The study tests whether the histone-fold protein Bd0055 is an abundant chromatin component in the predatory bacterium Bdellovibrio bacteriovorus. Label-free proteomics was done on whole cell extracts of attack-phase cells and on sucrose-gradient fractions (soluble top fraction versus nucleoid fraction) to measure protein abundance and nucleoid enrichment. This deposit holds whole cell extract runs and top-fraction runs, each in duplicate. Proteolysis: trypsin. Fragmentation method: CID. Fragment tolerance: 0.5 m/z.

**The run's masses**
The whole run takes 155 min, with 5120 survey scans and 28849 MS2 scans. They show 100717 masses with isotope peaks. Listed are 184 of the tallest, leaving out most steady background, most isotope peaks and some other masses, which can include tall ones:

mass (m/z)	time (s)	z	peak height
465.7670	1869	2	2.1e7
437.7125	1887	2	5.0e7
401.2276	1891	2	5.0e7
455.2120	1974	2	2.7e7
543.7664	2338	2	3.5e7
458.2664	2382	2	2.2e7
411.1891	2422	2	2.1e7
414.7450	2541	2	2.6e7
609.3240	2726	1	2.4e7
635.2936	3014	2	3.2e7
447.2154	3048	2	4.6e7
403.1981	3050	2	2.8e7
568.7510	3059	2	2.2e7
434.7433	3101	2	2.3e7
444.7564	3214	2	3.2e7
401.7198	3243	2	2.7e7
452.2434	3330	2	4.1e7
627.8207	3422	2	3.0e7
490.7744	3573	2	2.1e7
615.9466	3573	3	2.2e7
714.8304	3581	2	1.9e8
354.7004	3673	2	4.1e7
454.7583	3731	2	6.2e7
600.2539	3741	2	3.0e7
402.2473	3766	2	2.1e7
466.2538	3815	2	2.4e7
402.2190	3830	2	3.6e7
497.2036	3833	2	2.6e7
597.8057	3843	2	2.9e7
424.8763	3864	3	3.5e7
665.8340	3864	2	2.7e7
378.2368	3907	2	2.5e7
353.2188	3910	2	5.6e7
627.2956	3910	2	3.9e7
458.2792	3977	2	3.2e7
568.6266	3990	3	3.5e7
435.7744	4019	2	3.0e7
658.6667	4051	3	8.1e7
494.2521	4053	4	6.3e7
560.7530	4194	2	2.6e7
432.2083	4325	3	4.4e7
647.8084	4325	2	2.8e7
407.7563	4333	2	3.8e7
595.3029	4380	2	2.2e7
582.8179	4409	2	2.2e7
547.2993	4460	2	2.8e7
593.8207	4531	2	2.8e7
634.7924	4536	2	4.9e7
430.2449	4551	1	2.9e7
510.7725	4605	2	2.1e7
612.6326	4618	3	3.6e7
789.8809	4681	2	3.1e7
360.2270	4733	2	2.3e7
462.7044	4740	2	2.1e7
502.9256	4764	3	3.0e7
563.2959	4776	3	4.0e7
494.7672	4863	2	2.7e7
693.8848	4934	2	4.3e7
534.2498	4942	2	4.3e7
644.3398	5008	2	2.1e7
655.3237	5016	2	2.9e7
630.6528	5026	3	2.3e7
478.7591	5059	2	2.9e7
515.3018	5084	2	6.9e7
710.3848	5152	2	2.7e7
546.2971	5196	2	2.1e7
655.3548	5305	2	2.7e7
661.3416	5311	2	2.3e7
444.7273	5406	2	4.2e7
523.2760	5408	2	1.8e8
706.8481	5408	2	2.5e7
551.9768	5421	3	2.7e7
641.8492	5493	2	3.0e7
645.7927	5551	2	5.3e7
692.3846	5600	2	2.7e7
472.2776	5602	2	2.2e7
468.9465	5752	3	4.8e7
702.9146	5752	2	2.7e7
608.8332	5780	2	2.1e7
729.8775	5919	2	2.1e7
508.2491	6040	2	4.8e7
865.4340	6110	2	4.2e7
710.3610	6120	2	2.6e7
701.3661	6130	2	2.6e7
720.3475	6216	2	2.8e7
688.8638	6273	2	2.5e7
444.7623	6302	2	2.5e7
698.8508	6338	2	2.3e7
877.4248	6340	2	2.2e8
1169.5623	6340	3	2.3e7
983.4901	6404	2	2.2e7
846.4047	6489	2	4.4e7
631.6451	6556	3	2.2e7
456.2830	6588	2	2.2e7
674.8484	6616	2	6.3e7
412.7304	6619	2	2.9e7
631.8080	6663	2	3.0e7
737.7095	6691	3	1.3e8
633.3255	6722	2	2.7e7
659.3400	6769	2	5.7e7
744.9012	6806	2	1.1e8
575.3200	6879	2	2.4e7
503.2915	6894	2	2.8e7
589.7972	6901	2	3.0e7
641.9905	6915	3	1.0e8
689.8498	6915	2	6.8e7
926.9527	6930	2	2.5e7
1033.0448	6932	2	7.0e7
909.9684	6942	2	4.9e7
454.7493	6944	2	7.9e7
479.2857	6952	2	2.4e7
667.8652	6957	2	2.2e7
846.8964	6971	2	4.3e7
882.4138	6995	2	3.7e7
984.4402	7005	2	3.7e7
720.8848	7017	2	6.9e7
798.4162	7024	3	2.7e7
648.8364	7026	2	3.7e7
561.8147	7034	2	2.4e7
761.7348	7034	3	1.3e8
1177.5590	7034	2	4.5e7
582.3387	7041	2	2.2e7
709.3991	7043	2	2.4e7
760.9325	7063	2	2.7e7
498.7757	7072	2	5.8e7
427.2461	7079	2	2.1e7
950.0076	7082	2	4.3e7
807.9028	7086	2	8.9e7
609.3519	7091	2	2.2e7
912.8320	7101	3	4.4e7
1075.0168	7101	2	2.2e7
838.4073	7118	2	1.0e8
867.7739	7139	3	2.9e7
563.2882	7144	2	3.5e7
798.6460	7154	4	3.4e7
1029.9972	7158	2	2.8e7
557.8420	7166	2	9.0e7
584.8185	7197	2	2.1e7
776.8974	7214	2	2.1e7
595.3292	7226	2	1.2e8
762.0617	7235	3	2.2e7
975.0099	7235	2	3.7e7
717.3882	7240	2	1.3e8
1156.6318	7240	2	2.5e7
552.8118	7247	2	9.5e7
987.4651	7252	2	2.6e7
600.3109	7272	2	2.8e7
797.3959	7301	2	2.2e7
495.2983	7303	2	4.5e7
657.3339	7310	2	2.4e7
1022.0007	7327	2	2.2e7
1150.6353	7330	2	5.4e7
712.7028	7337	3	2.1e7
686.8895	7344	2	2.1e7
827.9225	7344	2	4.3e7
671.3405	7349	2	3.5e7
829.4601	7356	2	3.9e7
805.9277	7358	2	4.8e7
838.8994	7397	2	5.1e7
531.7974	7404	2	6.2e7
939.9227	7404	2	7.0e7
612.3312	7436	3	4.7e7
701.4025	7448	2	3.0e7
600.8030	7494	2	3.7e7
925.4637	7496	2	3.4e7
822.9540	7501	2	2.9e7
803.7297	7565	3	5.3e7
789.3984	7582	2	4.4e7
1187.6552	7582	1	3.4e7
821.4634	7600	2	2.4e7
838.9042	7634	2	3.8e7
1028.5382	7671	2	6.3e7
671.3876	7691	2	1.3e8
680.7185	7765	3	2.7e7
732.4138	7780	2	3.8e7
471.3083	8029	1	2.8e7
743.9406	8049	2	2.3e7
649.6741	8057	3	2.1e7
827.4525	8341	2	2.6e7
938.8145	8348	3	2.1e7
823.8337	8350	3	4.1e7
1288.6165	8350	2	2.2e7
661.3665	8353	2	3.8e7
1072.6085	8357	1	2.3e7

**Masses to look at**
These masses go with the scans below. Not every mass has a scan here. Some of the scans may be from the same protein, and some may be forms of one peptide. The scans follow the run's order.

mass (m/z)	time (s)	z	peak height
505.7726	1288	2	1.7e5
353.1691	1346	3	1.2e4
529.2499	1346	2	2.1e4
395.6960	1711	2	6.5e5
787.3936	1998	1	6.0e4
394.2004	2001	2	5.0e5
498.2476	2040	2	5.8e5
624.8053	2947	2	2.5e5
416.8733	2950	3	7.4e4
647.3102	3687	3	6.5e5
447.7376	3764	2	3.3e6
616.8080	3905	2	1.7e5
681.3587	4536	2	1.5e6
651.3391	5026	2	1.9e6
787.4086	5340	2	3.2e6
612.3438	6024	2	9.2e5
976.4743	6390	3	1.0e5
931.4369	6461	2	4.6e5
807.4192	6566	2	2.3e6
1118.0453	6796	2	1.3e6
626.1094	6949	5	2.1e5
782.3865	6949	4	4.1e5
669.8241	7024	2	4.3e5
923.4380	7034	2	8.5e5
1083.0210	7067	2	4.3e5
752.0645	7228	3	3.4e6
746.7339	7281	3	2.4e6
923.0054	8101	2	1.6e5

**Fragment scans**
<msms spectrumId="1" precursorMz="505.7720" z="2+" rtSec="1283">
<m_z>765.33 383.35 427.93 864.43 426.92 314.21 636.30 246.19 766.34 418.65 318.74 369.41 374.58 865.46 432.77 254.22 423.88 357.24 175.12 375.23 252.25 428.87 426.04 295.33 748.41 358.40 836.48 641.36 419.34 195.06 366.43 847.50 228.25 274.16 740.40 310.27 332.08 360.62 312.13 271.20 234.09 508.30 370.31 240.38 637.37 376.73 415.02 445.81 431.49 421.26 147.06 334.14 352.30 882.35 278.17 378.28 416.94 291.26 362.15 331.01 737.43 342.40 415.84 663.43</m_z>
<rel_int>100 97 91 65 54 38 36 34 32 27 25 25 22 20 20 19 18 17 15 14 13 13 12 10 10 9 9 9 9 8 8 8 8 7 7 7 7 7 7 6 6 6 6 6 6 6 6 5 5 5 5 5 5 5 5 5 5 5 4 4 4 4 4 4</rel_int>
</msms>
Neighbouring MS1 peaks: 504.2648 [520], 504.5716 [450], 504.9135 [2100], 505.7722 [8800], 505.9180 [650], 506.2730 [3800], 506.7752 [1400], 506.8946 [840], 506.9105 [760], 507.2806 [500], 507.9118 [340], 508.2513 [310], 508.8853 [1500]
Sequence: NRVHEEVK
Confidence: fairly confident
Peak assignments: 147.06 y1+ | 228.25 y2-H2O+ | 246.19 y2+ | 254.22 b2-NH3+ or b4++ | 271.20 b2+ | 318.74 b5++ | 352.30 b3-H2O+ | 357.24 y3-H2O+ | 375.23 y3+ | 383.35 b6++ | 432.77 b7++ | 636.30 b5+ | 637.37 b5+ M+1 | 641.36 y5+ | 740.40 y6+ | 748.41 b6-NH3+ | 765.33 b6+ | 766.34 b6+ M+1 | 836.48 a7+ | 847.50 b7-NH3+ | 864.43 b7+ | 865.46 b7+ M+1

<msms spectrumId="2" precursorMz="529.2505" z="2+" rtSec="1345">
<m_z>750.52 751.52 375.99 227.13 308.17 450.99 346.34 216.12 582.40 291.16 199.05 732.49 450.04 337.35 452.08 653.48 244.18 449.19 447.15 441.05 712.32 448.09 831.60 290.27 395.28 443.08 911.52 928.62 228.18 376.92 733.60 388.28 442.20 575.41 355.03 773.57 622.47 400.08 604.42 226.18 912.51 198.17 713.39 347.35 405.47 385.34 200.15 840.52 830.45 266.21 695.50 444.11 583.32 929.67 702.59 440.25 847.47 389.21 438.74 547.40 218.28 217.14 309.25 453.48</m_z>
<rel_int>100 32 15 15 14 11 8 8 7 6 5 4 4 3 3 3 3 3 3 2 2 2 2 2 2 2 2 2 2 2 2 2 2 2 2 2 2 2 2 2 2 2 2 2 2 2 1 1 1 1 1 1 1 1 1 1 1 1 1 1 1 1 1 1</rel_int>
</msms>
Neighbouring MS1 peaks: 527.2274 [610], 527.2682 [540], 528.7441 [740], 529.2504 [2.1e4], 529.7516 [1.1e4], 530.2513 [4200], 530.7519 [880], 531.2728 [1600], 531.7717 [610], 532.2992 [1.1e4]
Sequence: C[Carbamidomethyl]M[Oxidation]PAVHGAAK
Confidence: confident
Peak assignments: 290.27 b2-H2O+ | 291.16 b2-NH3+ | 308.17 b2+ | 346.34 y4+ | 375.99 y8++ | 582.40 y6+ | 583.32 y6+ M+1 | 653.48 y7+ | 712.32 b6+ | 732.49 y8-H2O+ | 733.60 y8-H2O+ M+1 | 750.52 y8+ | 751.52 y8+ M+1 | 911.52 b9+

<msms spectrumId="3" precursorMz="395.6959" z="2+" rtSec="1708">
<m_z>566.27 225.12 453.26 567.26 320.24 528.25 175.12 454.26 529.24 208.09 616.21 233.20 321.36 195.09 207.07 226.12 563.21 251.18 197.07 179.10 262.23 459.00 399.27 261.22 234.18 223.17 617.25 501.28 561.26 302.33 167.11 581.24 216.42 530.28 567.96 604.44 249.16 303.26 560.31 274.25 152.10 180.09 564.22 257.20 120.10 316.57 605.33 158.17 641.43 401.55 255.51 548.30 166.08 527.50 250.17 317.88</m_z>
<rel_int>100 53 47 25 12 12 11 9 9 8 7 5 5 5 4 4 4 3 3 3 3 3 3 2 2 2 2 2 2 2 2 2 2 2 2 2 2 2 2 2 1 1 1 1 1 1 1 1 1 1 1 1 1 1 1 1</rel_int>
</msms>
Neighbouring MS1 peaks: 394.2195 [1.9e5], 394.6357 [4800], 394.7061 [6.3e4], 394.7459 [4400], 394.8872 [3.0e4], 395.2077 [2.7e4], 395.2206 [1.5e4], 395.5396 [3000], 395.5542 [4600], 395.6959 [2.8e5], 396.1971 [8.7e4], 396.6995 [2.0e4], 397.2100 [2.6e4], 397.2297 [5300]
Sequence: no peptide assigned

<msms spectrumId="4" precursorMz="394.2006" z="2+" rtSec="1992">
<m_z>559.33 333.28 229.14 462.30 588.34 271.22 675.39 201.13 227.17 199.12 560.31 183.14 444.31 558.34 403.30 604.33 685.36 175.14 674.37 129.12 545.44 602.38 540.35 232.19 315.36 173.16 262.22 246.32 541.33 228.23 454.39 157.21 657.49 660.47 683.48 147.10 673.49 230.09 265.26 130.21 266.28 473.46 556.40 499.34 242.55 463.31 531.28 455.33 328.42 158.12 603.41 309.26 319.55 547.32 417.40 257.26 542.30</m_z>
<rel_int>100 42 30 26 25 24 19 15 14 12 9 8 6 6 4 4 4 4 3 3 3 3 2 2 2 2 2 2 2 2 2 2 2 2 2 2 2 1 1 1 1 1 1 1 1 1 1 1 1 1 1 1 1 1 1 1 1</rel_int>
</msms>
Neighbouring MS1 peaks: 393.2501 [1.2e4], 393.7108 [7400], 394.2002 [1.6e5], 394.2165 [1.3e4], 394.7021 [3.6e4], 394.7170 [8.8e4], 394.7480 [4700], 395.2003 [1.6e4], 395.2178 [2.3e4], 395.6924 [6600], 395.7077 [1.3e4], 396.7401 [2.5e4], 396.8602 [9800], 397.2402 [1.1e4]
Sequence: LDPETGR
Confidence: confident
Peak assignments: 175.14 y1+ | 201.13 a2+ | 229.14 b2+ | 232.19 y2+ | 271.22 y5-H2O++ | 315.36 y3-H2O+ | 333.28 y3+ | 444.31 y4-H2O+ | 462.30 y4+ | 463.31 y4+ M+1 | 559.33 y5+ | 560.31 y5+ M+1 | 674.37 y6+

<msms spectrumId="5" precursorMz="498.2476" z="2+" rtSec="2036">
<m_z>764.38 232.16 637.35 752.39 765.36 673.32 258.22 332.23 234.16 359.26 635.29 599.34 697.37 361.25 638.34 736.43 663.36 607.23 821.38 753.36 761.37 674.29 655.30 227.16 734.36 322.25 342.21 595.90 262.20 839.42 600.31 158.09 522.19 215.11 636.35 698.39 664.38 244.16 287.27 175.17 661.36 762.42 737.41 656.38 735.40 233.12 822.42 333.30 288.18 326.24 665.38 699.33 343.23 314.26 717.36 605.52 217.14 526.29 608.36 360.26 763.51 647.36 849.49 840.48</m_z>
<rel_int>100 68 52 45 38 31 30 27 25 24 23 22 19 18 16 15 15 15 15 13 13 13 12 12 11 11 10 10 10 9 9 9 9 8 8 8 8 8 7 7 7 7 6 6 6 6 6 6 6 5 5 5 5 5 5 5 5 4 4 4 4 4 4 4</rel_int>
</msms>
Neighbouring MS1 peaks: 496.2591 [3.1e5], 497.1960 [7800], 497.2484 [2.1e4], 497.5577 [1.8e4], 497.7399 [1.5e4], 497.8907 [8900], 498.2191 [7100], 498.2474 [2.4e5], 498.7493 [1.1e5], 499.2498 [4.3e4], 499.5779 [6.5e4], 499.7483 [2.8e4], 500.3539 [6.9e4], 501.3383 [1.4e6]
Sequence: SRDYIEGR
Confidence: confident
Peak assignments: 158.09 y1-NH3+ | 175.17 y1+ | 215.11 y2-NH3+ | 227.16 b2-NH3+ | 232.16 y2+ | 244.16 b2+ | 342.21 b3-NH3+ | 359.26 b3+ | 360.26 b3+ M+1 | 361.25 y3+ | 522.19 b4+ | 635.29 b5+ | 636.35 b5+ M+1 | 637.35 y5+ | 638.34 y5+ M+1 | 734.36 y6-H2O+ | 736.43 a6+ | 752.39 y6+ | 753.36 y6+ M+1 | 764.38 b6+ | 765.36 b6+ M+1 | 821.38 b7+ | 822.42 b7+ M+1

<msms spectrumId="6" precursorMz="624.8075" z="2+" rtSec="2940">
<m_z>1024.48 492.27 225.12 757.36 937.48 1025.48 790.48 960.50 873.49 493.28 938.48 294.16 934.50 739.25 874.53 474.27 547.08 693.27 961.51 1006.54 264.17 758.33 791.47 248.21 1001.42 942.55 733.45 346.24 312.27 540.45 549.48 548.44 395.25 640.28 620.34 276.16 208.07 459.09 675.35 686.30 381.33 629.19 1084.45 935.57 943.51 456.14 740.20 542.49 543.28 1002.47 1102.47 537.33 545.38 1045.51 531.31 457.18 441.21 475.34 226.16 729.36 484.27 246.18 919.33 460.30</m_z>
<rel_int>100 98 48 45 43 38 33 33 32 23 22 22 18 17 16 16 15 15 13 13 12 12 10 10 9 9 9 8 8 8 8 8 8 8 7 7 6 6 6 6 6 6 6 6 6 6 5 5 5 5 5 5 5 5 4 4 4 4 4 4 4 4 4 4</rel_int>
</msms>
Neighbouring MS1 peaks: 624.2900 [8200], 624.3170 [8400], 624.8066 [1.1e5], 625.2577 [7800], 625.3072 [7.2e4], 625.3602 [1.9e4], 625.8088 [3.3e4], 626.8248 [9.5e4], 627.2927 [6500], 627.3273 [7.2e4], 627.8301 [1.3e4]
Sequence: SHSM[Oxidation]GIGAPFTK
Confidence: confident
Peak assignments: 208.07 b2-NH3+ | 225.12 b2+ | 248.21 y2+ | 294.16 b3-H2O+ | 312.27 b3+ | 395.25 y3+ | 441.21 b4-H2O+ | 459.09 b4+ | 474.27 y4-H2O+ | 492.27 y4+ | 493.28 y4+ M+1 | 545.38 y5-H2O+ | 620.34 y6+ | 629.19 b6+ | 686.30 b7+ | 729.36 a8+ | 733.45 y7+ | 739.25 b8-H2O+ | 740.20 b8-H2O+ M+1 | 757.36 b8+ | 758.33 b8+ M+1 | 790.48 y8+ | 791.47 y8+ M+1 | 937.48 y9+ | 938.48 y9+ M+1 | 1001.42 b10+ | 1002.47 b10+ M+1 | 1006.54 y10-H2O+ | 1024.48 y10+ | 1025.48 y10+ M+1 | 1084.45 b11-H2O+ | 1102.47 b11+

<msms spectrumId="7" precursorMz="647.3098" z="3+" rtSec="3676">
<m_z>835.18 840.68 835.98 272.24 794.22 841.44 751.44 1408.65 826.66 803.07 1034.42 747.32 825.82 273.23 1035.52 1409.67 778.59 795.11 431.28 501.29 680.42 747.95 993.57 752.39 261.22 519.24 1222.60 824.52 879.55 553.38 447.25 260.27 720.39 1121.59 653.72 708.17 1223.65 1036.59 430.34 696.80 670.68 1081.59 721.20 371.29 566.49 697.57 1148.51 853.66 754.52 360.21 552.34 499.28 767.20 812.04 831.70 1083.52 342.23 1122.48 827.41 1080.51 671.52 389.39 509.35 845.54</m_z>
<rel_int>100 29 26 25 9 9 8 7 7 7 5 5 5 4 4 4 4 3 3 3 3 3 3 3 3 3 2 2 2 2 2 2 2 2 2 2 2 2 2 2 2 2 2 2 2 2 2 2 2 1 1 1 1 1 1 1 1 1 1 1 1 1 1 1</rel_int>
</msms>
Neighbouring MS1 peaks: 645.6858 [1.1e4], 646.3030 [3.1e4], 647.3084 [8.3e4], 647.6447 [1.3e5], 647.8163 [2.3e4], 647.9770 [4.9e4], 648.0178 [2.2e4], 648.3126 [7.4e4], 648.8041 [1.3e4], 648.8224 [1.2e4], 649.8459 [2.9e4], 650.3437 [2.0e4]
Sequence: LM[Oxidation]GETSPIAESHAVNDPR
Confidence: confident
Peak assignments: 261.22 b2+ | 272.24 y2+ | 447.25 b4+ | 501.29 y4+ | 747.32 y14++ | 803.07 y15-H2O++ | 835.18 b16++ | 840.68 y16++

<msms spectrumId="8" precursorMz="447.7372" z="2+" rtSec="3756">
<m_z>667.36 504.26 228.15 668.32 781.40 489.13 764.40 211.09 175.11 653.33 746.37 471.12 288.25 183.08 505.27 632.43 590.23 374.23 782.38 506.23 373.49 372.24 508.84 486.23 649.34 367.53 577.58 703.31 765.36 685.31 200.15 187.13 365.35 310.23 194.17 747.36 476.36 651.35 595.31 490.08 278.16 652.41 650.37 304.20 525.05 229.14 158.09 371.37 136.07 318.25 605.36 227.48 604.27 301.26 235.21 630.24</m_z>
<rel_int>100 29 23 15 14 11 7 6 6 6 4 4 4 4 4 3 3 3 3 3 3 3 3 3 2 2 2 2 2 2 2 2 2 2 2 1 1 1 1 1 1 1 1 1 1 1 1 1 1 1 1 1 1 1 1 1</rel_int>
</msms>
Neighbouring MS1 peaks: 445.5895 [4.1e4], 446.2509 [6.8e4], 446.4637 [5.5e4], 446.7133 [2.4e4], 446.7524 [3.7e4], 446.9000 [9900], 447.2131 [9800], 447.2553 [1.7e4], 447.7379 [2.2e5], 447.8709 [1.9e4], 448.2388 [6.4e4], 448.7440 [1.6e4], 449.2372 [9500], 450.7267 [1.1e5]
Sequence: LNYDTIR
Confidence: tentative
Close rivals: INYDTIR, tentative
Peak assignments for the first candidate: 175.11 y1+ | 211.09 b2-NH3+ | 228.15 b2+ | 288.25 y2+ | 372.24 y3-NH3+ | 374.23 b3-NH3+ | 486.23 y4-H2O+ | 489.13 b4-NH3+ | 490.08 b4-NH3+ M+1 | 504.26 y4+ | 505.27 y4+ M+1 | 506.23 b4+ | 590.23 b5-NH3+ | 649.34 y5-H2O+ | 667.36 y5+ | 668.32 y5+ M+1 | 703.31 b6-NH3+ | 764.40 y6-NH3+ | 765.36 y6-NH3+ M+1 | 781.40 y6+ | 782.38 y6+ M+1

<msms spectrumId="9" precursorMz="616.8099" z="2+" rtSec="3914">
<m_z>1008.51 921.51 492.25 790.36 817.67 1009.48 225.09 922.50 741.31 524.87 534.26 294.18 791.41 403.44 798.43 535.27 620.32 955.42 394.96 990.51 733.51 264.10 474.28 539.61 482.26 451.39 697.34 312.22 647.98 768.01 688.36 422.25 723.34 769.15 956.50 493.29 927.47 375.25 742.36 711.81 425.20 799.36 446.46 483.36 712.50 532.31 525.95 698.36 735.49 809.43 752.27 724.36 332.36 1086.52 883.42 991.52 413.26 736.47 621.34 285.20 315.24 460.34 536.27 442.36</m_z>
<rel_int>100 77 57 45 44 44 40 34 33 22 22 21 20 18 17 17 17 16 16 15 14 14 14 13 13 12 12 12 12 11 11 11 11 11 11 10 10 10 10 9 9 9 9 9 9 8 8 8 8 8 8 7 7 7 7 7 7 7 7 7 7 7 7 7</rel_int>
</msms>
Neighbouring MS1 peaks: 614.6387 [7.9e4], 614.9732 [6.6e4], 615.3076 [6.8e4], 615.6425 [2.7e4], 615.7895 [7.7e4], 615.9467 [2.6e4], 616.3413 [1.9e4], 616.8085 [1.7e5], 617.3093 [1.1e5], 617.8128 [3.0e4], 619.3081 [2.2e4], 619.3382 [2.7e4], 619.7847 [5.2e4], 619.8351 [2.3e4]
Compared with scan 6, this peptide measures about 16.00 Da lighter. Recurring here: scan 6's b2+, b3+, y4+, y6+, y7+ and y8+. Shifted by that mass: scan 6's b8+ to 741.31, b11+ to 1086.52, y9+ to 921.51, y10+ to 1008.51.
Sequence: SHSMGIGAPFTK
Confidence: confident
Peak assignments: 225.09 b2+ | 294.18 b3-H2O+ | 312.22 b3+ | 425.20 b4-H2O+ | 474.28 y4-H2O+ | 482.26 b5-H2O+ | 492.25 y4+ | 493.29 y4+ M+1 | 620.32 y6+ | 621.34 y6+ M+1 | 723.34 b8-H2O+ | 733.51 y7+ | 741.31 b8+ | 742.36 b8+ M+1 | 790.36 y8+ | 791.41 y8+ M+1 | 921.51 y9+ | 922.50 y9+ M+1 | 990.51 y10-H2O+ | 1008.51 y10+ | 1009.48 y10+ M+1 | 1086.52 b11+

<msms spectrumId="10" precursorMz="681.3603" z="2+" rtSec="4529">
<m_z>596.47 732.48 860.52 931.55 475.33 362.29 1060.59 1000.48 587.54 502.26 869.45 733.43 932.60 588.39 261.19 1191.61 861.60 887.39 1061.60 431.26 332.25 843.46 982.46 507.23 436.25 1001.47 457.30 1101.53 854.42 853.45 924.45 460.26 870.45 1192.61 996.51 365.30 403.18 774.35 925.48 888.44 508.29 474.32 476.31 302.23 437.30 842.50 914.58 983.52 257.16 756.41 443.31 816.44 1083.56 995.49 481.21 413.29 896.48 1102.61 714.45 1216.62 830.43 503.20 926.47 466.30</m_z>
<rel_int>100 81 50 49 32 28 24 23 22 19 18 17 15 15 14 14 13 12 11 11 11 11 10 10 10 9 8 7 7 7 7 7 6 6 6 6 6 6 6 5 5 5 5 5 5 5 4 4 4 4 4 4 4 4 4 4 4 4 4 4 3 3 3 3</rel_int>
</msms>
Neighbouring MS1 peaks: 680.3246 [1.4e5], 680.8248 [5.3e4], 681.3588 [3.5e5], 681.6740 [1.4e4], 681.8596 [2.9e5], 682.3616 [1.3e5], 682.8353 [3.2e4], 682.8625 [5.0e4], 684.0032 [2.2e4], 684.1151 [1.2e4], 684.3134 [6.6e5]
Sequence: AVMEAQGSILTNK
Confidence: confident
Peak assignments: 261.19 y2+ | 302.23 b3+ | 362.29 y3+ | 403.18 a4+ | 413.29 b4-H2O+ | 431.26 b4+ | 466.30 y9++ | 474.32 a5+ | 475.33 y4+ | 476.31 y4+ M+1 | 502.26 b5+ | 503.20 b5+ M+1 | 587.54 y11-H2O++ | 588.39 y5+ | 596.47 y11++ | 714.45 y7-H2O+ | 732.48 y7+ | 733.43 y7+ M+1 | 756.41 b8-H2O+ | 774.35 b8+ | 842.50 y8-H2O+ | 843.46 y8-NH3+ | 860.52 y8+ | 861.60 y8+ M+1 | 869.45 b9-H2O+ | 887.39 b9+ | 888.44 b9+ M+1 | 914.58 y9-NH3+ | 931.55 y9+ | 932.60 y9+ M+1 | 982.46 b10-H2O+ | 1000.48 b10+ | 1001.47 b10+ M+1 | 1060.59 y10+ | 1061.60 y10+ M+1 | 1083.56 b11-H2O+ | 1101.53 b11+ | 1102.61 b11+ M+1 | 1191.61 y11+ | 1192.61 y11+ M+1

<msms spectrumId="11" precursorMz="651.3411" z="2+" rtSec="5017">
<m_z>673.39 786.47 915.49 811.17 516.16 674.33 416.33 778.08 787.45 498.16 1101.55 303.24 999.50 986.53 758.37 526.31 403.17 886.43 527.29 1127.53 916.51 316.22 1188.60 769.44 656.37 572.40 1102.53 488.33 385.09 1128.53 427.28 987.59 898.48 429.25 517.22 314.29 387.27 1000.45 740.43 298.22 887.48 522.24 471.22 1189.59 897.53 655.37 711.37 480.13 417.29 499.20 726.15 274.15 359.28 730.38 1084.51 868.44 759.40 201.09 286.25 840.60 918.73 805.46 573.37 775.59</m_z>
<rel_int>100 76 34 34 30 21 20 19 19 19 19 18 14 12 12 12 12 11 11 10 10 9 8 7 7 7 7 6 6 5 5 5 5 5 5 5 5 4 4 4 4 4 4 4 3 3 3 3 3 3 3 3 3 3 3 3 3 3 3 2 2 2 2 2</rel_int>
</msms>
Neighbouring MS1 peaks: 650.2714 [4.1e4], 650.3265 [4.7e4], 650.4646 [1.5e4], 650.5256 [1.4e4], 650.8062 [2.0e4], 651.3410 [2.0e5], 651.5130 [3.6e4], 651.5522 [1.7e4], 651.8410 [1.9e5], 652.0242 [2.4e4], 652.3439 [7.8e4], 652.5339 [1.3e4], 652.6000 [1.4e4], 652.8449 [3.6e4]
Sequence: ISDAEIEQLQR
Confidence: confident
Peak assignments: 201.09 b2+ | 286.25 y2-NH3+ | 298.22 b3-H2O+ | 303.24 y2+ | 316.22 b3+ | 359.28 a4+ | 387.27 b4+ | 416.33 y3+ | 417.29 y3+ M+1 | 498.16 b5-H2O+ | 499.20 b5-H2O+ M+1 | 516.16 b5+ | 517.22 b5+ M+1 | 526.31 y4-H2O+ | 655.37 y5-H2O+ | 656.37 y5-NH3+ | 673.39 y5+ | 674.33 y5+ M+1 | 730.38 a7+ | 740.43 b7-H2O+ | 758.37 b7+ | 759.40 b7+ M+1 | 769.44 y6-NH3+ | 786.47 y6+ | 787.45 y6+ M+1 | 868.44 b8-H2O+ | 886.43 b8+ | 887.48 b8+ M+1 | 897.53 y7-H2O+ | 898.48 y7-NH3+ | 915.49 y7+ | 916.51 y7+ M+1 | 986.53 y8+ | 987.59 y8+ M+1 | 999.50 b9+ | 1000.45 b9+ M+1 | 1084.51 y9-NH3+ | 1101.55 y9+ | 1102.53 y9+ M+1 | 1127.53 b10+ | 1128.53 b10+ M+1 | 1188.60 y10+ | 1189.59 y10+ M+1

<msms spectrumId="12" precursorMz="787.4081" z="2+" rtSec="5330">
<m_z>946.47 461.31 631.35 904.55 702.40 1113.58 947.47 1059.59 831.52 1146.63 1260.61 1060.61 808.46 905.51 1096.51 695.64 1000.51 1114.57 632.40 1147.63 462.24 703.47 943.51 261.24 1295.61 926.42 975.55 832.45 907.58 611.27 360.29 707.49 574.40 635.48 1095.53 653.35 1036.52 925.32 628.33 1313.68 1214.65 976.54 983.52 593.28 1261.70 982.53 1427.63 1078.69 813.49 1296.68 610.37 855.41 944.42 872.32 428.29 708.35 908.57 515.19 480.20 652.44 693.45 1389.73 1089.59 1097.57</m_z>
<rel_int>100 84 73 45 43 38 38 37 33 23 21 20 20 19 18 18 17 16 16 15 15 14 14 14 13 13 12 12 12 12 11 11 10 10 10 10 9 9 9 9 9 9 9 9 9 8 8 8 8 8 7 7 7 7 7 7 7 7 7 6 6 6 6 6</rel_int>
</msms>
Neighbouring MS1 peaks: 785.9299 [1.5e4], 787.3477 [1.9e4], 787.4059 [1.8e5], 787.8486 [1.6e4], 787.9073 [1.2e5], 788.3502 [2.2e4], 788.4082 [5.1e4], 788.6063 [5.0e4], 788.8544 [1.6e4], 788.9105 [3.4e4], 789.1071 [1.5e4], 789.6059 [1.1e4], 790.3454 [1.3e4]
Sequence: LAENSLDEAGITVNK
Confidence: confident
Peak assignments: 261.24 y2+ | 360.29 y3+ | 428.29 b4+ | 461.31 y4+ | 462.24 y4+ M+1 | 515.19 b5+ | 574.40 y5+ | 610.37 b6-H2O+ | 611.27 b6-NH3+ | 628.33 b6+ | 631.35 y6+ | 632.40 y6+ M+1 | 695.64 y13++ | 702.40 y7+ | 703.47 y7+ M+1 | 813.49 y8-H2O+ | 831.52 y8+ | 832.45 y8+ M+1 | 855.41 b8-NH3+ | 872.32 b8+ | 926.42 b9-NH3+ | 943.51 b9+ | 944.42 b9+ M+1 | 946.47 y9+ | 947.47 y9+ M+1 | 982.53 b10-H2O+ | 983.52 b10-NH3+ | 1000.51 b10+ | 1059.59 y10+ | 1060.61 y10+ M+1 | 1095.53 b11-H2O+ | 1096.51 b11-NH3+ | 1097.57 b11-NH3+ M+1 | 1113.58 b11+ | 1114.57 b11+ M+1 | 1146.63 y11+ | 1147.63 y11+ M+1 | 1214.65 b12+ | 1260.61 y12+ | 1261.70 y12+ M+1 | 1295.61 b13-H2O+ | 1313.68 b13+ | 1389.73 y13+ | 1427.63 b14+

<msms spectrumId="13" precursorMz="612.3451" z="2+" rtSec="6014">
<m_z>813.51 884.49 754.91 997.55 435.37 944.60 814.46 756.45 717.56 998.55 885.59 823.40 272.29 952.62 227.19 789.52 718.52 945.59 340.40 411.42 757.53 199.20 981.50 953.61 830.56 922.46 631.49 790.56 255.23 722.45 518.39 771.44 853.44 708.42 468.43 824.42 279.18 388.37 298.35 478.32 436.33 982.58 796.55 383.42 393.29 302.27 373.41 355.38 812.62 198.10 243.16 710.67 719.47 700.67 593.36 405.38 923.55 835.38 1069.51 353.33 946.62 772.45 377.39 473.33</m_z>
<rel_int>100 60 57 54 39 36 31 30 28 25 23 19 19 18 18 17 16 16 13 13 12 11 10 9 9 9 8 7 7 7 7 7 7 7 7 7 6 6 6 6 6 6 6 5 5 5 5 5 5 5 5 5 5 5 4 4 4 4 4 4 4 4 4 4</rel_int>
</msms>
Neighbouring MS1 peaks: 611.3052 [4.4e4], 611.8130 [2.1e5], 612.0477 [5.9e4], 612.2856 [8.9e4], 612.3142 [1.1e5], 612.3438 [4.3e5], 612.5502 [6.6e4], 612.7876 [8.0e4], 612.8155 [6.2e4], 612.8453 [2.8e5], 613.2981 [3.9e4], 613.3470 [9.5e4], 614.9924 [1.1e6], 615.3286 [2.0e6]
Sequence: LIIAGYSAYPR
Confidence: confident
Peak assignments: 199.20 a2+ | 227.19 b2+ | 255.23 y2-NH3+ | 272.29 y2+ | 340.40 b3+ | 383.42 a4+ | 393.29 b4-H2O+ | 411.42 b4+ | 435.37 y3+ | 436.33 y3+ M+1 | 468.43 b5+ | 593.36 y5+ | 631.49 b6+ | 718.52 b7+ | 719.47 b7+ M+1 | 756.45 y6+ | 757.53 y6+ M+1 | 771.44 b8-H2O+ | 772.45 b8-H2O+ M+1 | 789.52 b8+ | 790.56 b8+ M+1 | 796.55 y7-NH3+ | 813.51 y7+ | 814.46 y7+ M+1 | 884.49 y8+ | 885.59 y8+ M+1 | 952.62 b9+ | 953.61 b9+ M+1 | 997.55 y9+ | 998.55 y9+ M+1

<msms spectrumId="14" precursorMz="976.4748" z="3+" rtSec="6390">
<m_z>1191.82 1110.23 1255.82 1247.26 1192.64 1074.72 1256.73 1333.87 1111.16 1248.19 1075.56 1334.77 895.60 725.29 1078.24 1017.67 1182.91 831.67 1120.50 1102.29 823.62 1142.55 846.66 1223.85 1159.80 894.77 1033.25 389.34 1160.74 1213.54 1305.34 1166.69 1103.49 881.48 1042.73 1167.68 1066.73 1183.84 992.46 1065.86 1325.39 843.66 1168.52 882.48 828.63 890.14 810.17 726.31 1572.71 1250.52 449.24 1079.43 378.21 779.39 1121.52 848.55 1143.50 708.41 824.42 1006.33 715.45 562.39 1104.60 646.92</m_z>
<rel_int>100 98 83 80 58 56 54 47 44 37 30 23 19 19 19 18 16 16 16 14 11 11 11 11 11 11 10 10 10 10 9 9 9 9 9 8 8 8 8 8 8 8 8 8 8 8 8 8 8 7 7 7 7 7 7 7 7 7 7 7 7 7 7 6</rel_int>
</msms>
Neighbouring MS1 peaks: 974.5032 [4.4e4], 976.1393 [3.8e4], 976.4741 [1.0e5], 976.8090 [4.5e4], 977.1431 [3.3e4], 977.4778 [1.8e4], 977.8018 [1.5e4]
Sequence: LFGVQYANVQPHSGSQANM[Oxidation]GVYLAAC[Carbamidomethyl]K via the M+1 peak
Confidence: confident
Peak assignments: 378.21 y3+ | 449.24 y4+ | 562.39 y5+ | 708.41 b6+ | 725.29 y6+ | 726.31 y6+ M+1 | 779.39 b7+ | 848.55 b16-H2O++ | 881.48 y8+ | 992.46 b9+ | 1017.67 y19++ | 1074.72 y20++ | 1110.23 y21++ | 1120.50 b10+ | 1121.52 b10+ M+1 | 1142.55 y10+ | 1143.50 y10+ M+1 | 1191.82 y22++ | 1213.54 y11+ | 1255.82 y23++ | 1305.34 y24++ | 1333.87 y25++ | 1572.71 y15+

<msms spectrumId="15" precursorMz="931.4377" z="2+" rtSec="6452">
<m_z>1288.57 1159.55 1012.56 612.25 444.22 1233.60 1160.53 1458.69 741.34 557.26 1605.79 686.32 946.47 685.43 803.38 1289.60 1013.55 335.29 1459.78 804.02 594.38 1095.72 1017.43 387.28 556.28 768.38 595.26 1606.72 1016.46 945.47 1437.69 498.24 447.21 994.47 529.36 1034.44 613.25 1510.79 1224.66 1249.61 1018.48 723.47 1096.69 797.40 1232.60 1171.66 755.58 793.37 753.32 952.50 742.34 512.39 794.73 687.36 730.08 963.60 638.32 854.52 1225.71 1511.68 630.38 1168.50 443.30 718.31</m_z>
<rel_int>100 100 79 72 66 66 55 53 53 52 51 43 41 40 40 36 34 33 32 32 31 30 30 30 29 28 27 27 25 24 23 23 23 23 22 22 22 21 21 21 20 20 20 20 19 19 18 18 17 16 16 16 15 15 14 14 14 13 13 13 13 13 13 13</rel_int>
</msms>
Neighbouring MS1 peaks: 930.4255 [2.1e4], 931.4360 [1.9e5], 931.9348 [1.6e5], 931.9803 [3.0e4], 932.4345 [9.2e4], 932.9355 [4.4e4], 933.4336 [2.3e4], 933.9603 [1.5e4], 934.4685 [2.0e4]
Sequence: QQFGLEM[Oxidation]IASENYTSK
Confidence: confident
Peak assignments: 335.29 y3+ | 387.28 b3-NH3+ | 443.30 b4-H2O+ | 444.22 b4-NH3+ | 498.24 y4+ | 556.28 b5-H2O+ | 557.26 b5-NH3+ | 612.25 y5+ | 613.25 y5+ M+1 | 685.43 b6-H2O+ | 686.32 b6-NH3+ | 687.36 b6-NH3+ M+1 | 730.08 y13++ | 741.34 y6+ | 742.34 y6+ M+1 | 803.38 y14++ | 945.47 b8-H2O+ | 946.47 b8-NH3+ | 963.60 b8+ | 994.47 y9-H2O+ | 1012.56 y9+ | 1013.55 y9+ M+1 | 1016.46 b9-H2O+ | 1017.43 b9-NH3+ | 1018.48 b9-NH3+ M+1 | 1034.44 b9+ | 1159.55 y10+ | 1160.53 y10+ M+1 | 1232.60 b11-H2O+ | 1233.60 b11-NH3+ | 1288.57 y11+ | 1289.60 y11+ M+1 | 1458.69 y13+ | 1459.78 y13+ M+1 | 1605.79 y14+ | 1606.72 y14+ M+1

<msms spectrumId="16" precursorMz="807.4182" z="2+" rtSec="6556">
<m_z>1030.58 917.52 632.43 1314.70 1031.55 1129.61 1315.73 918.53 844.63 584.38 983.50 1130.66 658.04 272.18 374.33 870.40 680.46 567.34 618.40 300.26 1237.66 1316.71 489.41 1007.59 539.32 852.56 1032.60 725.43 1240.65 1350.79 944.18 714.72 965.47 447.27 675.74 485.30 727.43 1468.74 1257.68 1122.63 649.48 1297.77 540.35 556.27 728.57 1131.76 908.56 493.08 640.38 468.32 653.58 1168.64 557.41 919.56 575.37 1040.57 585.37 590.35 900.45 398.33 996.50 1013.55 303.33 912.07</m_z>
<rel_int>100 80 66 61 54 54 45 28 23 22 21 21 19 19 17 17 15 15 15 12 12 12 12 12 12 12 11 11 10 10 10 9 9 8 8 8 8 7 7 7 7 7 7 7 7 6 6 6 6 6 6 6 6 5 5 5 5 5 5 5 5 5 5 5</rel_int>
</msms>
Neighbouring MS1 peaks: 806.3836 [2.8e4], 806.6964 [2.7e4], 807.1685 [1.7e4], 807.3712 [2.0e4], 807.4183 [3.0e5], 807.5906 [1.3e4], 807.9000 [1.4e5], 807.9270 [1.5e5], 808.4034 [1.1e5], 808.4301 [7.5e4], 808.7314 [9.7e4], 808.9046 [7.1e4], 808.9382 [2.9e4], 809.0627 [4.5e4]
Sequence: WIGQVLNNAEDAGVK
Confidence: confident
Peak assignments: 272.18 a2+ | 300.26 b2+ | 303.33 y3+ | 374.33 y4+ | 468.32 b4-NH3+ | 485.30 b4+ | 489.41 y5+ | 567.34 b5-NH3+ | 584.38 b5+ | 585.37 b5+ M+1 | 618.40 y6+ | 658.04 y13++ | 680.46 b6-NH3+ | 714.72 y14++ | 900.45 y9-NH3+ | 908.56 b8-NH3+ | 917.52 y9+ | 918.53 y9+ M+1 | 996.50 b9+ | 1013.55 y10-NH3+ | 1030.58 y10+ | 1031.55 y10+ M+1 | 1129.61 y11+ | 1130.66 y11+ M+1 | 1240.65 b11+ | 1257.68 y12+ | 1297.77 y13-NH3+ | 1314.70 y13+ | 1315.73 y13+ M+1 | 1350.79 b13-H2O+

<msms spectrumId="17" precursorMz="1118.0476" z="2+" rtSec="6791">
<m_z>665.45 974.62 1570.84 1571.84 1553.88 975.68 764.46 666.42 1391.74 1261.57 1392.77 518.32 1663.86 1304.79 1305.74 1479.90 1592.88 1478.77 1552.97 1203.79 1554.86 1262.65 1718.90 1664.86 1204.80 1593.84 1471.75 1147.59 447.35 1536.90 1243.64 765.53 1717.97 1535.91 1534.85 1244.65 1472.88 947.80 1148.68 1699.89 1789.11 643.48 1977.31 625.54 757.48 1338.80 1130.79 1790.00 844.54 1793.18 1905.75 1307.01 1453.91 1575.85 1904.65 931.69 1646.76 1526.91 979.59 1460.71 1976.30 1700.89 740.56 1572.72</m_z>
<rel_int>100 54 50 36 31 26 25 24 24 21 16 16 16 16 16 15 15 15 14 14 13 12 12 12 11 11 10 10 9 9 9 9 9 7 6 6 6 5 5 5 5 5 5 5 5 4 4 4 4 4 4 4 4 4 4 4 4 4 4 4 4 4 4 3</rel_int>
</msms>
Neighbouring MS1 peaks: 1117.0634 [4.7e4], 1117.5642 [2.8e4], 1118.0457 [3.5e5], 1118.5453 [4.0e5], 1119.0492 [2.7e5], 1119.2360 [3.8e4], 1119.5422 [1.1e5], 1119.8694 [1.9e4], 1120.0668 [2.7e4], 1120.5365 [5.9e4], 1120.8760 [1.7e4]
Sequence: VLETEANSSTDNPLVFADANK
Confidence: confident
Peak assignments: 447.35 y4+ | 518.32 y5+ | 625.54 b6-H2O+ | 643.48 b6+ | 665.45 y6+ | 666.42 y6+ M+1 | 740.56 b7-NH3+ | 757.48 b7+ | 764.46 y7+ | 765.53 y7+ M+1 | 844.54 b8+ | 931.69 b9+ | 947.80 y18++ | 974.62 y9+ | 975.68 y9+ M+1 | 1147.59 b11+ | 1148.68 b11+ M+1 | 1203.79 y11+ | 1204.80 y11+ M+1 | 1243.64 b12-H2O+ | 1261.57 b12+ | 1262.65 b12+ M+1 | 1304.79 y12+ | 1305.74 y12+ M+1 | 1391.74 y13+ | 1392.77 y13+ M+1 | 1460.71 y14-H2O+ | 1471.75 b14+ | 1472.88 b14+ M+1 | 1478.77 y14+ | 1479.90 y14+ M+1 | 1553.88 b15-NH3+ | 1554.86 b15-NH3+ M+1 | 1570.84 b15+ | 1571.84 b15+ M+1 | 1575.85 y15-NH3+ | 1592.88 y15+ | 1593.84 y15+ M+1 | 1646.76 y16-NH3+ | 1663.86 y16+ | 1664.86 y16+ M+1 | 1699.89 b16-H2O+ | 1717.97 b16+ | 1789.11 b17+ | 1790.00 b17+ M+1

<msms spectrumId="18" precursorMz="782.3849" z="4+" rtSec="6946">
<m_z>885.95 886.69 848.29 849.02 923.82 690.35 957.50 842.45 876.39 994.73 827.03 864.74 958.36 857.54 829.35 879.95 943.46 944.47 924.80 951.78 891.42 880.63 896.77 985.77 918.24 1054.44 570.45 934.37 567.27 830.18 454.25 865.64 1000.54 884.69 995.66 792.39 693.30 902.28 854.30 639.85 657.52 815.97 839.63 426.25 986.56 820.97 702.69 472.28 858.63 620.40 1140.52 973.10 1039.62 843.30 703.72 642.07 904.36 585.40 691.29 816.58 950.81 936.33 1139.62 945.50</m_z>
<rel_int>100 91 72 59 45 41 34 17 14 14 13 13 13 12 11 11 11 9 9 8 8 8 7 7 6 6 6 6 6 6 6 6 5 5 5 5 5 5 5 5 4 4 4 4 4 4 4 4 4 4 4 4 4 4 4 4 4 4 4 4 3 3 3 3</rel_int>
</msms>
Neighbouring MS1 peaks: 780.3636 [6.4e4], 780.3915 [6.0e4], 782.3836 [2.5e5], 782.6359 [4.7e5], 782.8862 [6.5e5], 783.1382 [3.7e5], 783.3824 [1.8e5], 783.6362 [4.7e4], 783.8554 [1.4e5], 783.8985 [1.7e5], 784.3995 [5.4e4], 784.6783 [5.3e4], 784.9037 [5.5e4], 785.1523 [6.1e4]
Sequence: AGETILGM[Oxidation]DLSHGGHLTHGSPVNFSGMLFK
Confidence: confident
Peak assignments: 454.25 b5-H2O+ | 567.27 b6-H2O+ | 585.40 b6+ | 829.35 y7+ | 830.18 y7+ M+1 | 848.29 y24+++ | 876.39 a9+ | 879.95 y25-H2O+++ | 885.95 y25+++ | 886.69 y16++ | 904.36 b9+ | 923.82 y26+++ | 943.46 y8+ | 957.50 y27+++ | 994.73 b20++ | 1139.62 y10+

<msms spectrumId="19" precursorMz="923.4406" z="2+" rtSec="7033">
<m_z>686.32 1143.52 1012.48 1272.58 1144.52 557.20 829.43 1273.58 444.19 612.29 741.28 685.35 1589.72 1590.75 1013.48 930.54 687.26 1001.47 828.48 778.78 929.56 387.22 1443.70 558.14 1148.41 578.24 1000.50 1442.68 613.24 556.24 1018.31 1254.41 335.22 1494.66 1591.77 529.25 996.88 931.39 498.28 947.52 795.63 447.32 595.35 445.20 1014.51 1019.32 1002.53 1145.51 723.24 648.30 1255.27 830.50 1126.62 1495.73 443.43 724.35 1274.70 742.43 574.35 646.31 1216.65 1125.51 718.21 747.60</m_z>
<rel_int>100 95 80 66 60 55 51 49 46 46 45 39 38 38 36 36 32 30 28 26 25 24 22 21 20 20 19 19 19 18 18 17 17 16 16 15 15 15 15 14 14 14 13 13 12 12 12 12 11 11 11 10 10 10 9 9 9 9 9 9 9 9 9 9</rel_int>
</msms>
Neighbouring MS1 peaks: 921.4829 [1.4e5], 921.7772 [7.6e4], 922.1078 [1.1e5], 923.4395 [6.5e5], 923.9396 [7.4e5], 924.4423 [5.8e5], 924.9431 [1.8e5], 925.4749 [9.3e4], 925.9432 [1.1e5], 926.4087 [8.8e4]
Compared with scan 15, the neutral mass is about 15.99 Da lighter. Shared peaks include that scan's y3+, y4+, y5+, y6+ and y9+. Shifted by that mass: scan 15's b8+ to 947.52, y10+ to 1143.52, y11+ to 1272.58, y13+ to 1442.68, y14+ to 1589.72.
Sequence: QQFGLEMIASENYTSK
Confidence: confident
Peak assignments: 335.22 y3+ | 387.22 b3-NH3+ | 444.19 b4-NH3+ | 445.20 b4-NH3+ M+1 | 498.28 y4+ | 556.24 b5-H2O+ | 557.20 b5-NH3+ | 558.14 b5-NH3+ M+1 | 574.35 b5+ | 595.35 y5-NH3+ | 612.29 y5+ | 613.24 y5+ M+1 | 685.35 b6-H2O+ | 686.32 b6-NH3+ | 687.26 b6-NH3+ M+1 | 723.24 y6-H2O+ | 741.28 y6+ | 742.43 y6+ M+1 | 795.63 y14++ | 828.48 y7+ | 947.52 b8+ | 1000.50 b9-H2O+ | 1001.47 b9-NH3+ | 1002.53 b9-NH3+ M+1 | 1012.48 y9+ | 1013.48 y9+ M+1 | 1125.51 y10-H2O+ | 1143.52 y10+ | 1144.52 y10+ M+1 | 1216.65 b11-H2O+ | 1272.58 y11+ | 1273.58 y11+ M+1 | 1442.68 y13+ | 1494.66 b13-NH3+ | 1495.73 b13-NH3+ M+1 | 1589.72 y14+ | 1590.75 y14+ M+1

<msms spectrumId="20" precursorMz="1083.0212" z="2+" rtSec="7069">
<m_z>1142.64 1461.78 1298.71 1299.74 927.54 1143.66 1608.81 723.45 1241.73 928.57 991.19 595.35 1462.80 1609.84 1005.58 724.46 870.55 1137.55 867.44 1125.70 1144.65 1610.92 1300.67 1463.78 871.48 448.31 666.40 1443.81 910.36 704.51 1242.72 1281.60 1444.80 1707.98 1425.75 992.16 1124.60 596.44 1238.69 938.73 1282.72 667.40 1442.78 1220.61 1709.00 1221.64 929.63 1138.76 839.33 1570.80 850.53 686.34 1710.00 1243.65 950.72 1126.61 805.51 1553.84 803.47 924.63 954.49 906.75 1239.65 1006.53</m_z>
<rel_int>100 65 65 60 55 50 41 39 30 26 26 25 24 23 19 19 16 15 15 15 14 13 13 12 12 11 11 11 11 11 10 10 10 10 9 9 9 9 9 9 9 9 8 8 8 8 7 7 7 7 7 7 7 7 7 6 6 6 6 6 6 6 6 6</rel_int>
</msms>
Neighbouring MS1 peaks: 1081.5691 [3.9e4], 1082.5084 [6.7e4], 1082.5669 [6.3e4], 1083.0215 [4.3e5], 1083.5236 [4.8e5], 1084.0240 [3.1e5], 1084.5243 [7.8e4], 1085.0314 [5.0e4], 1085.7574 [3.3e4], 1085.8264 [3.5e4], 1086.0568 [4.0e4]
Sequence: IASGEVM[Oxidation]YGVNTGFGAFSSVR
Confidence: confident
Peak assignments: 448.31 y4+ | 595.35 y5+ | 596.44 y5+ M+1 | 666.40 y6+ | 686.34 b7-H2O+ | 704.51 b7+ | 723.45 y7+ | 724.46 y7+ M+1 | 839.33 a8+ | 867.44 b8+ | 870.55 y8+ | 924.63 b9+ | 927.54 y9+ | 928.57 y9+ M+1 | 938.73 y18-H2O++ | 991.19 y19++ | 1005.58 b10-H2O+ | 1124.60 y11-H2O+ | 1137.55 b11+ | 1142.64 y11+ | 1143.66 y11+ M+1 | 1220.61 b12-H2O+ | 1238.69 b12+ | 1239.65 b12+ M+1 | 1241.73 y12+ | 1242.72 y12+ M+1 | 1281.60 y13-NH3+ | 1282.72 y13-NH3+ M+1 | 1298.71 y13+ | 1299.74 y13+ M+1 | 1425.75 b14-NH3+ | 1442.78 b14+ | 1443.81 y14-H2O+ | 1444.80 y14-H2O+ M+1 | 1461.78 y14+ | 1462.80 y14+ M+1 | 1553.84 b16-NH3+ | 1570.80 b16+ | 1608.81 y15+ | 1609.84 y15+ M+1 | 1707.98 y16+ | 1709.00 y16+ M+1

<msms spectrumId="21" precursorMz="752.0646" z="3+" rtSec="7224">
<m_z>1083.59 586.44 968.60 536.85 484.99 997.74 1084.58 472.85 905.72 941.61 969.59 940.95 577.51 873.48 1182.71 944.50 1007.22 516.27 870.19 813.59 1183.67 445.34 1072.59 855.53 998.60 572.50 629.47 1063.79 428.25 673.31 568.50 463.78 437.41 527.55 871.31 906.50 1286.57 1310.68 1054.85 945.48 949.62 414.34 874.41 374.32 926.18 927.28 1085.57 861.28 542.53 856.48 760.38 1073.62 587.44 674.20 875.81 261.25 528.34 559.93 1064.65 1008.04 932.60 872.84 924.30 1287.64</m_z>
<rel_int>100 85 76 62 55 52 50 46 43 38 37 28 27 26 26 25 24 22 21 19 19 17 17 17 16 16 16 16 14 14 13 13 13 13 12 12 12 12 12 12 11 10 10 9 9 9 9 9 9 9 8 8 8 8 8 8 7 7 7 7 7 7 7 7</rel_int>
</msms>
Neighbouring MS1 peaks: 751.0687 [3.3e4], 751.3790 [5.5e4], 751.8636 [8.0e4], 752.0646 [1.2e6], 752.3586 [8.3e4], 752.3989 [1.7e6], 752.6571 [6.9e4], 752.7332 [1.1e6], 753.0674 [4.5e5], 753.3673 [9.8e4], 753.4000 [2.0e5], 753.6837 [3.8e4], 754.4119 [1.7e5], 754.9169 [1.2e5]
Sequence: M[Oxidation]HSTSLSLAQVDPEILAAINK
Confidence: confident
Peak assignments: 261.25 y2+ | 374.32 y3+ | 437.41 b8++ | 445.34 y4+ | 472.85 b9++ | 484.99 y9++ | 516.27 y5+ | 536.85 b10++ | 542.53 y10++ | 577.51 b11-H2O++ | 586.44 b11++ | 629.47 y6+ | 673.31 b6+ | 760.38 b7+ | 813.59 b15++ | 855.53 b8-H2O+ | 856.48 b8-H2O+ M+1 | 870.19 b16++ | 873.48 b8+ | 874.41 b8+ M+1 | 905.72 b17++ | 940.95 b18++ | 944.50 b9+ | 945.48 b9+ M+1 | 968.60 y9+ | 969.59 y9+ M+1 | 997.74 b19++ | 1054.85 b20++ | 1072.59 b10+ | 1073.62 b10+ M+1 | 1083.59 y10+ | 1084.58 y10+ M+1 | 1182.71 y11+ | 1183.67 y11+ M+1 | 1286.57 b12+ | 1287.64 b12+ M+1 | 1310.68 y12+

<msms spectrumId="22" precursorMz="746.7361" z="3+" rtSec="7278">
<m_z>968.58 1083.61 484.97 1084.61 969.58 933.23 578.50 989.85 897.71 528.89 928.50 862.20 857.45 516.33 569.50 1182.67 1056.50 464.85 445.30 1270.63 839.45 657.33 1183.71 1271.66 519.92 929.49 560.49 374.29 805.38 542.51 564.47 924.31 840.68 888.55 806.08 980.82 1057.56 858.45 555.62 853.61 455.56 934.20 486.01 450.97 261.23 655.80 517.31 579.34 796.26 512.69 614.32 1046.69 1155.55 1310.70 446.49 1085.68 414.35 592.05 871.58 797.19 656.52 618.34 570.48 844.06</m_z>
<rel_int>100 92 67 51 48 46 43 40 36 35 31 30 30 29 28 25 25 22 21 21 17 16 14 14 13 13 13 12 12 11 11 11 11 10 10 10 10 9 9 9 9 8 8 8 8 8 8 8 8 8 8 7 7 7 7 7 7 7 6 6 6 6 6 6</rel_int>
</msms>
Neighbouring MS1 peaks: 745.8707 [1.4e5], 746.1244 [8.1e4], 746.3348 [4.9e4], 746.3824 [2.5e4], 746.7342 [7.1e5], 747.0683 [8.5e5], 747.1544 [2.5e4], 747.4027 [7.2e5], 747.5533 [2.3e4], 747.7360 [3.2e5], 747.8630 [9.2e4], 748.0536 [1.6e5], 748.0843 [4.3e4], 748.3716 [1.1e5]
Relative to scan 21, this peptide measures about 15.99 Da lighter. Shared peaks include that scan's y4+, y5+, y9+, y9++, y10+, y10++, y11+ and y12+. Moved by the same mass, divided by the ion's charge: scan 21's b6+ to 657.33, b8+ to 857.45, b9+ to 928.50, b9++ to 464.85, b10+ to 1056.50.
Sequence: MHSTSLSLAQVDPEILAAINK
Confidence: confident
Peak assignments: 261.23 y2+ | 374.29 y3+ | 445.30 y4+ | 446.49 y4+ M+1 | 464.85 b9++ | 484.97 y9++ | 516.33 y5+ | 517.31 y5+ M+1 | 519.92 b10-H2O++ | 528.89 b10++ | 542.51 y10++ | 569.50 b11-H2O++ | 578.50 b11++ | 592.05 y11++ | 655.80 y12++ | 657.33 b6+ | 805.38 b15++ | 857.45 b8+ | 858.45 b8+ M+1 | 862.20 b16++ | 871.58 y8+ | 888.55 b17-H2O++ | 897.71 b17++ | 928.50 b9+ | 929.49 b9+ M+1 | 933.23 b18++ | 968.58 y9+ | 969.58 y9+ M+1 | 989.85 b19++ | 1046.69 b20++ | 1056.50 b10+ | 1057.56 b10+ M+1 | 1083.61 y10+ | 1084.61 y10+ M+1 | 1155.55 b11+ | 1182.67 y11+ | 1183.71 y11+ M+1 | 1270.63 b12+ | 1271.66 b12+ M+1 | 1310.70 y12+

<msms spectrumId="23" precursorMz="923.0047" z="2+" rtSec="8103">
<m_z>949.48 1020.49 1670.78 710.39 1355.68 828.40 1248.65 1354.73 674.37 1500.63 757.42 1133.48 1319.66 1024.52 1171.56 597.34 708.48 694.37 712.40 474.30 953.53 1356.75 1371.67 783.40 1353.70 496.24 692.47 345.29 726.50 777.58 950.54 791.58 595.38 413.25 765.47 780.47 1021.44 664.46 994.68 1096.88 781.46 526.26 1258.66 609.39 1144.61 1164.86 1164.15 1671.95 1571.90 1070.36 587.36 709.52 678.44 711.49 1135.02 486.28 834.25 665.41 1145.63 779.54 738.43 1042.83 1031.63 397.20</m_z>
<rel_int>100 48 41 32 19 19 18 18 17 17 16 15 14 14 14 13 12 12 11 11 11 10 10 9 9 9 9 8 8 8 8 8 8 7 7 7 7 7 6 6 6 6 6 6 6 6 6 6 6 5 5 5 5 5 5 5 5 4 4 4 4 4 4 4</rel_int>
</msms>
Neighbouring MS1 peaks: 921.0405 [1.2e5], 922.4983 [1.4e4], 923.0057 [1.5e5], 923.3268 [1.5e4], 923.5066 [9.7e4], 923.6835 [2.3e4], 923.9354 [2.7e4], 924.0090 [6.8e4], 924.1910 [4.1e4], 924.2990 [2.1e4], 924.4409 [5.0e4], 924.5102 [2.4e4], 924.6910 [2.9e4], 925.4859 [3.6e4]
Sequence: LLWLADLAGAM[Oxidation]SLEGLR
Confidence: leaning
Close rivals: LLWLADIAGAM[Oxidation]SLEGLR, doubtful
Peak assignments for the first candidate: 345.29 y3+ | 413.25 b3+ | 474.30 y4+ | 526.26 b4+ | 587.36 y5+ | 597.34 b5+ | 674.37 y6+ | 694.37 b6-H2O+ | 712.40 b6+ | 949.48 y9+ | 950.54 y9+ M+1 | 953.53 b9+ | 1020.49 y10+ | 1021.44 y10+ M+1 | 1024.52 b10+ | 1133.48 y11+ | 1171.56 b11+ | 1248.65 y12+ | 1258.66 b12+ | 1319.66 y13+ | 1353.70 b13-H2O+ | 1354.73 b13-NH3+ | 1371.67 b13+ | 1500.63 b14+ | 1670.78 b16+ | 1671.95 b16+ M+1

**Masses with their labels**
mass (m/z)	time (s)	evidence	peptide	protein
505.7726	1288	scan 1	NRVHEEVK	glyA
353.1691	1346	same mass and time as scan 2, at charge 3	C[Carbamidomethyl]M[Oxidation]PAVHGAAK	hutH
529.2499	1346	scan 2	C[Carbamidomethyl]M[Oxidation]PAVHGAAK	hutH
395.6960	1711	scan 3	unassigned	-
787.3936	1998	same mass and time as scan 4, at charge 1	LDPETGR	glyA
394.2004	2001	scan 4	LDPETGR	glyA
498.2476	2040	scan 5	SRDYIEGR	hutH
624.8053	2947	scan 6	SHSM[Oxidation]GIGAPFTK	hutH
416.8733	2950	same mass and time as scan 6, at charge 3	SHSM[Oxidation]GIGAPFTK	hutH
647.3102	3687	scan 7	LM[Oxidation]GETSPIAESHAVNDPR	hutH
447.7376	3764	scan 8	LNYDTIR (I or L uncertain)	glyA
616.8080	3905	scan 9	SHSMGIGAPFTK	hutH
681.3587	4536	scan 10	AVMEAQGSILTNK	glyA
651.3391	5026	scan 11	ISDAEIEQLQR	hutH
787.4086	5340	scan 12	LAENSLDEAGITVNK	glyA
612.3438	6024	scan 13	LIIAGYSAYPR	glyA
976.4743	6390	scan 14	LFGVQYANVQPHSGSQANM[Oxidation]GVYLAAC[Carbamidomethyl]K via the M+1 peak	glyA
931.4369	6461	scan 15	QQFGLEM[Oxidation]IASENYTSK	glyA
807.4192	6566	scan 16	WIGQVLNNAEDAGVK	glyA
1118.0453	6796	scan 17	VLETEANSSTDNPLVFADANK	hutH
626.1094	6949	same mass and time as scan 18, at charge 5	AGETILGM[Oxidation]DLSHGGHLTHGSPVNFSGMLFK	glyA
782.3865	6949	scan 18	AGETILGM[Oxidation]DLSHGGHLTHGSPVNFSGMLFK	glyA
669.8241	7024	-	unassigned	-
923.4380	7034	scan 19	QQFGLEMIASENYTSK	glyA
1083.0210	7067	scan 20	IASGEVM[Oxidation]YGVNTGFGAFSSVR	hutH
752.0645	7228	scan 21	M[Oxidation]HSTSLSLAQVDPEILAAINK	glyA
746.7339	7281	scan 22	MHSTSLSLAQVDPEILAAINK	glyA
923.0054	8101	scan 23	LLWLADLAGAM[Oxidation]SLEGLR (I or L uncertain)	hutH

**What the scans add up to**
- Scans 1, 4, 8, 10, 12, 13, 14, 15, 16, 18, 19, 21 and 22: 11 peptides of Serine hydroxymethyltransferase (glyA, Q6MLK1). These scans cover residues 1-21, 26-54, 85-141, 147-160, 170-180, 331-345 and 384-406 of its 415 residues.
- Scans 2, 5, 6, 7, 9, 11, 17, 20 and 23: 8 peptides of Histidine ammonia-lyase (hutH, Q6MJM1). These scans cover residues 37-76, 81-92, 214-230, 259-276, 285-294 and 303-323 of its 511 residues.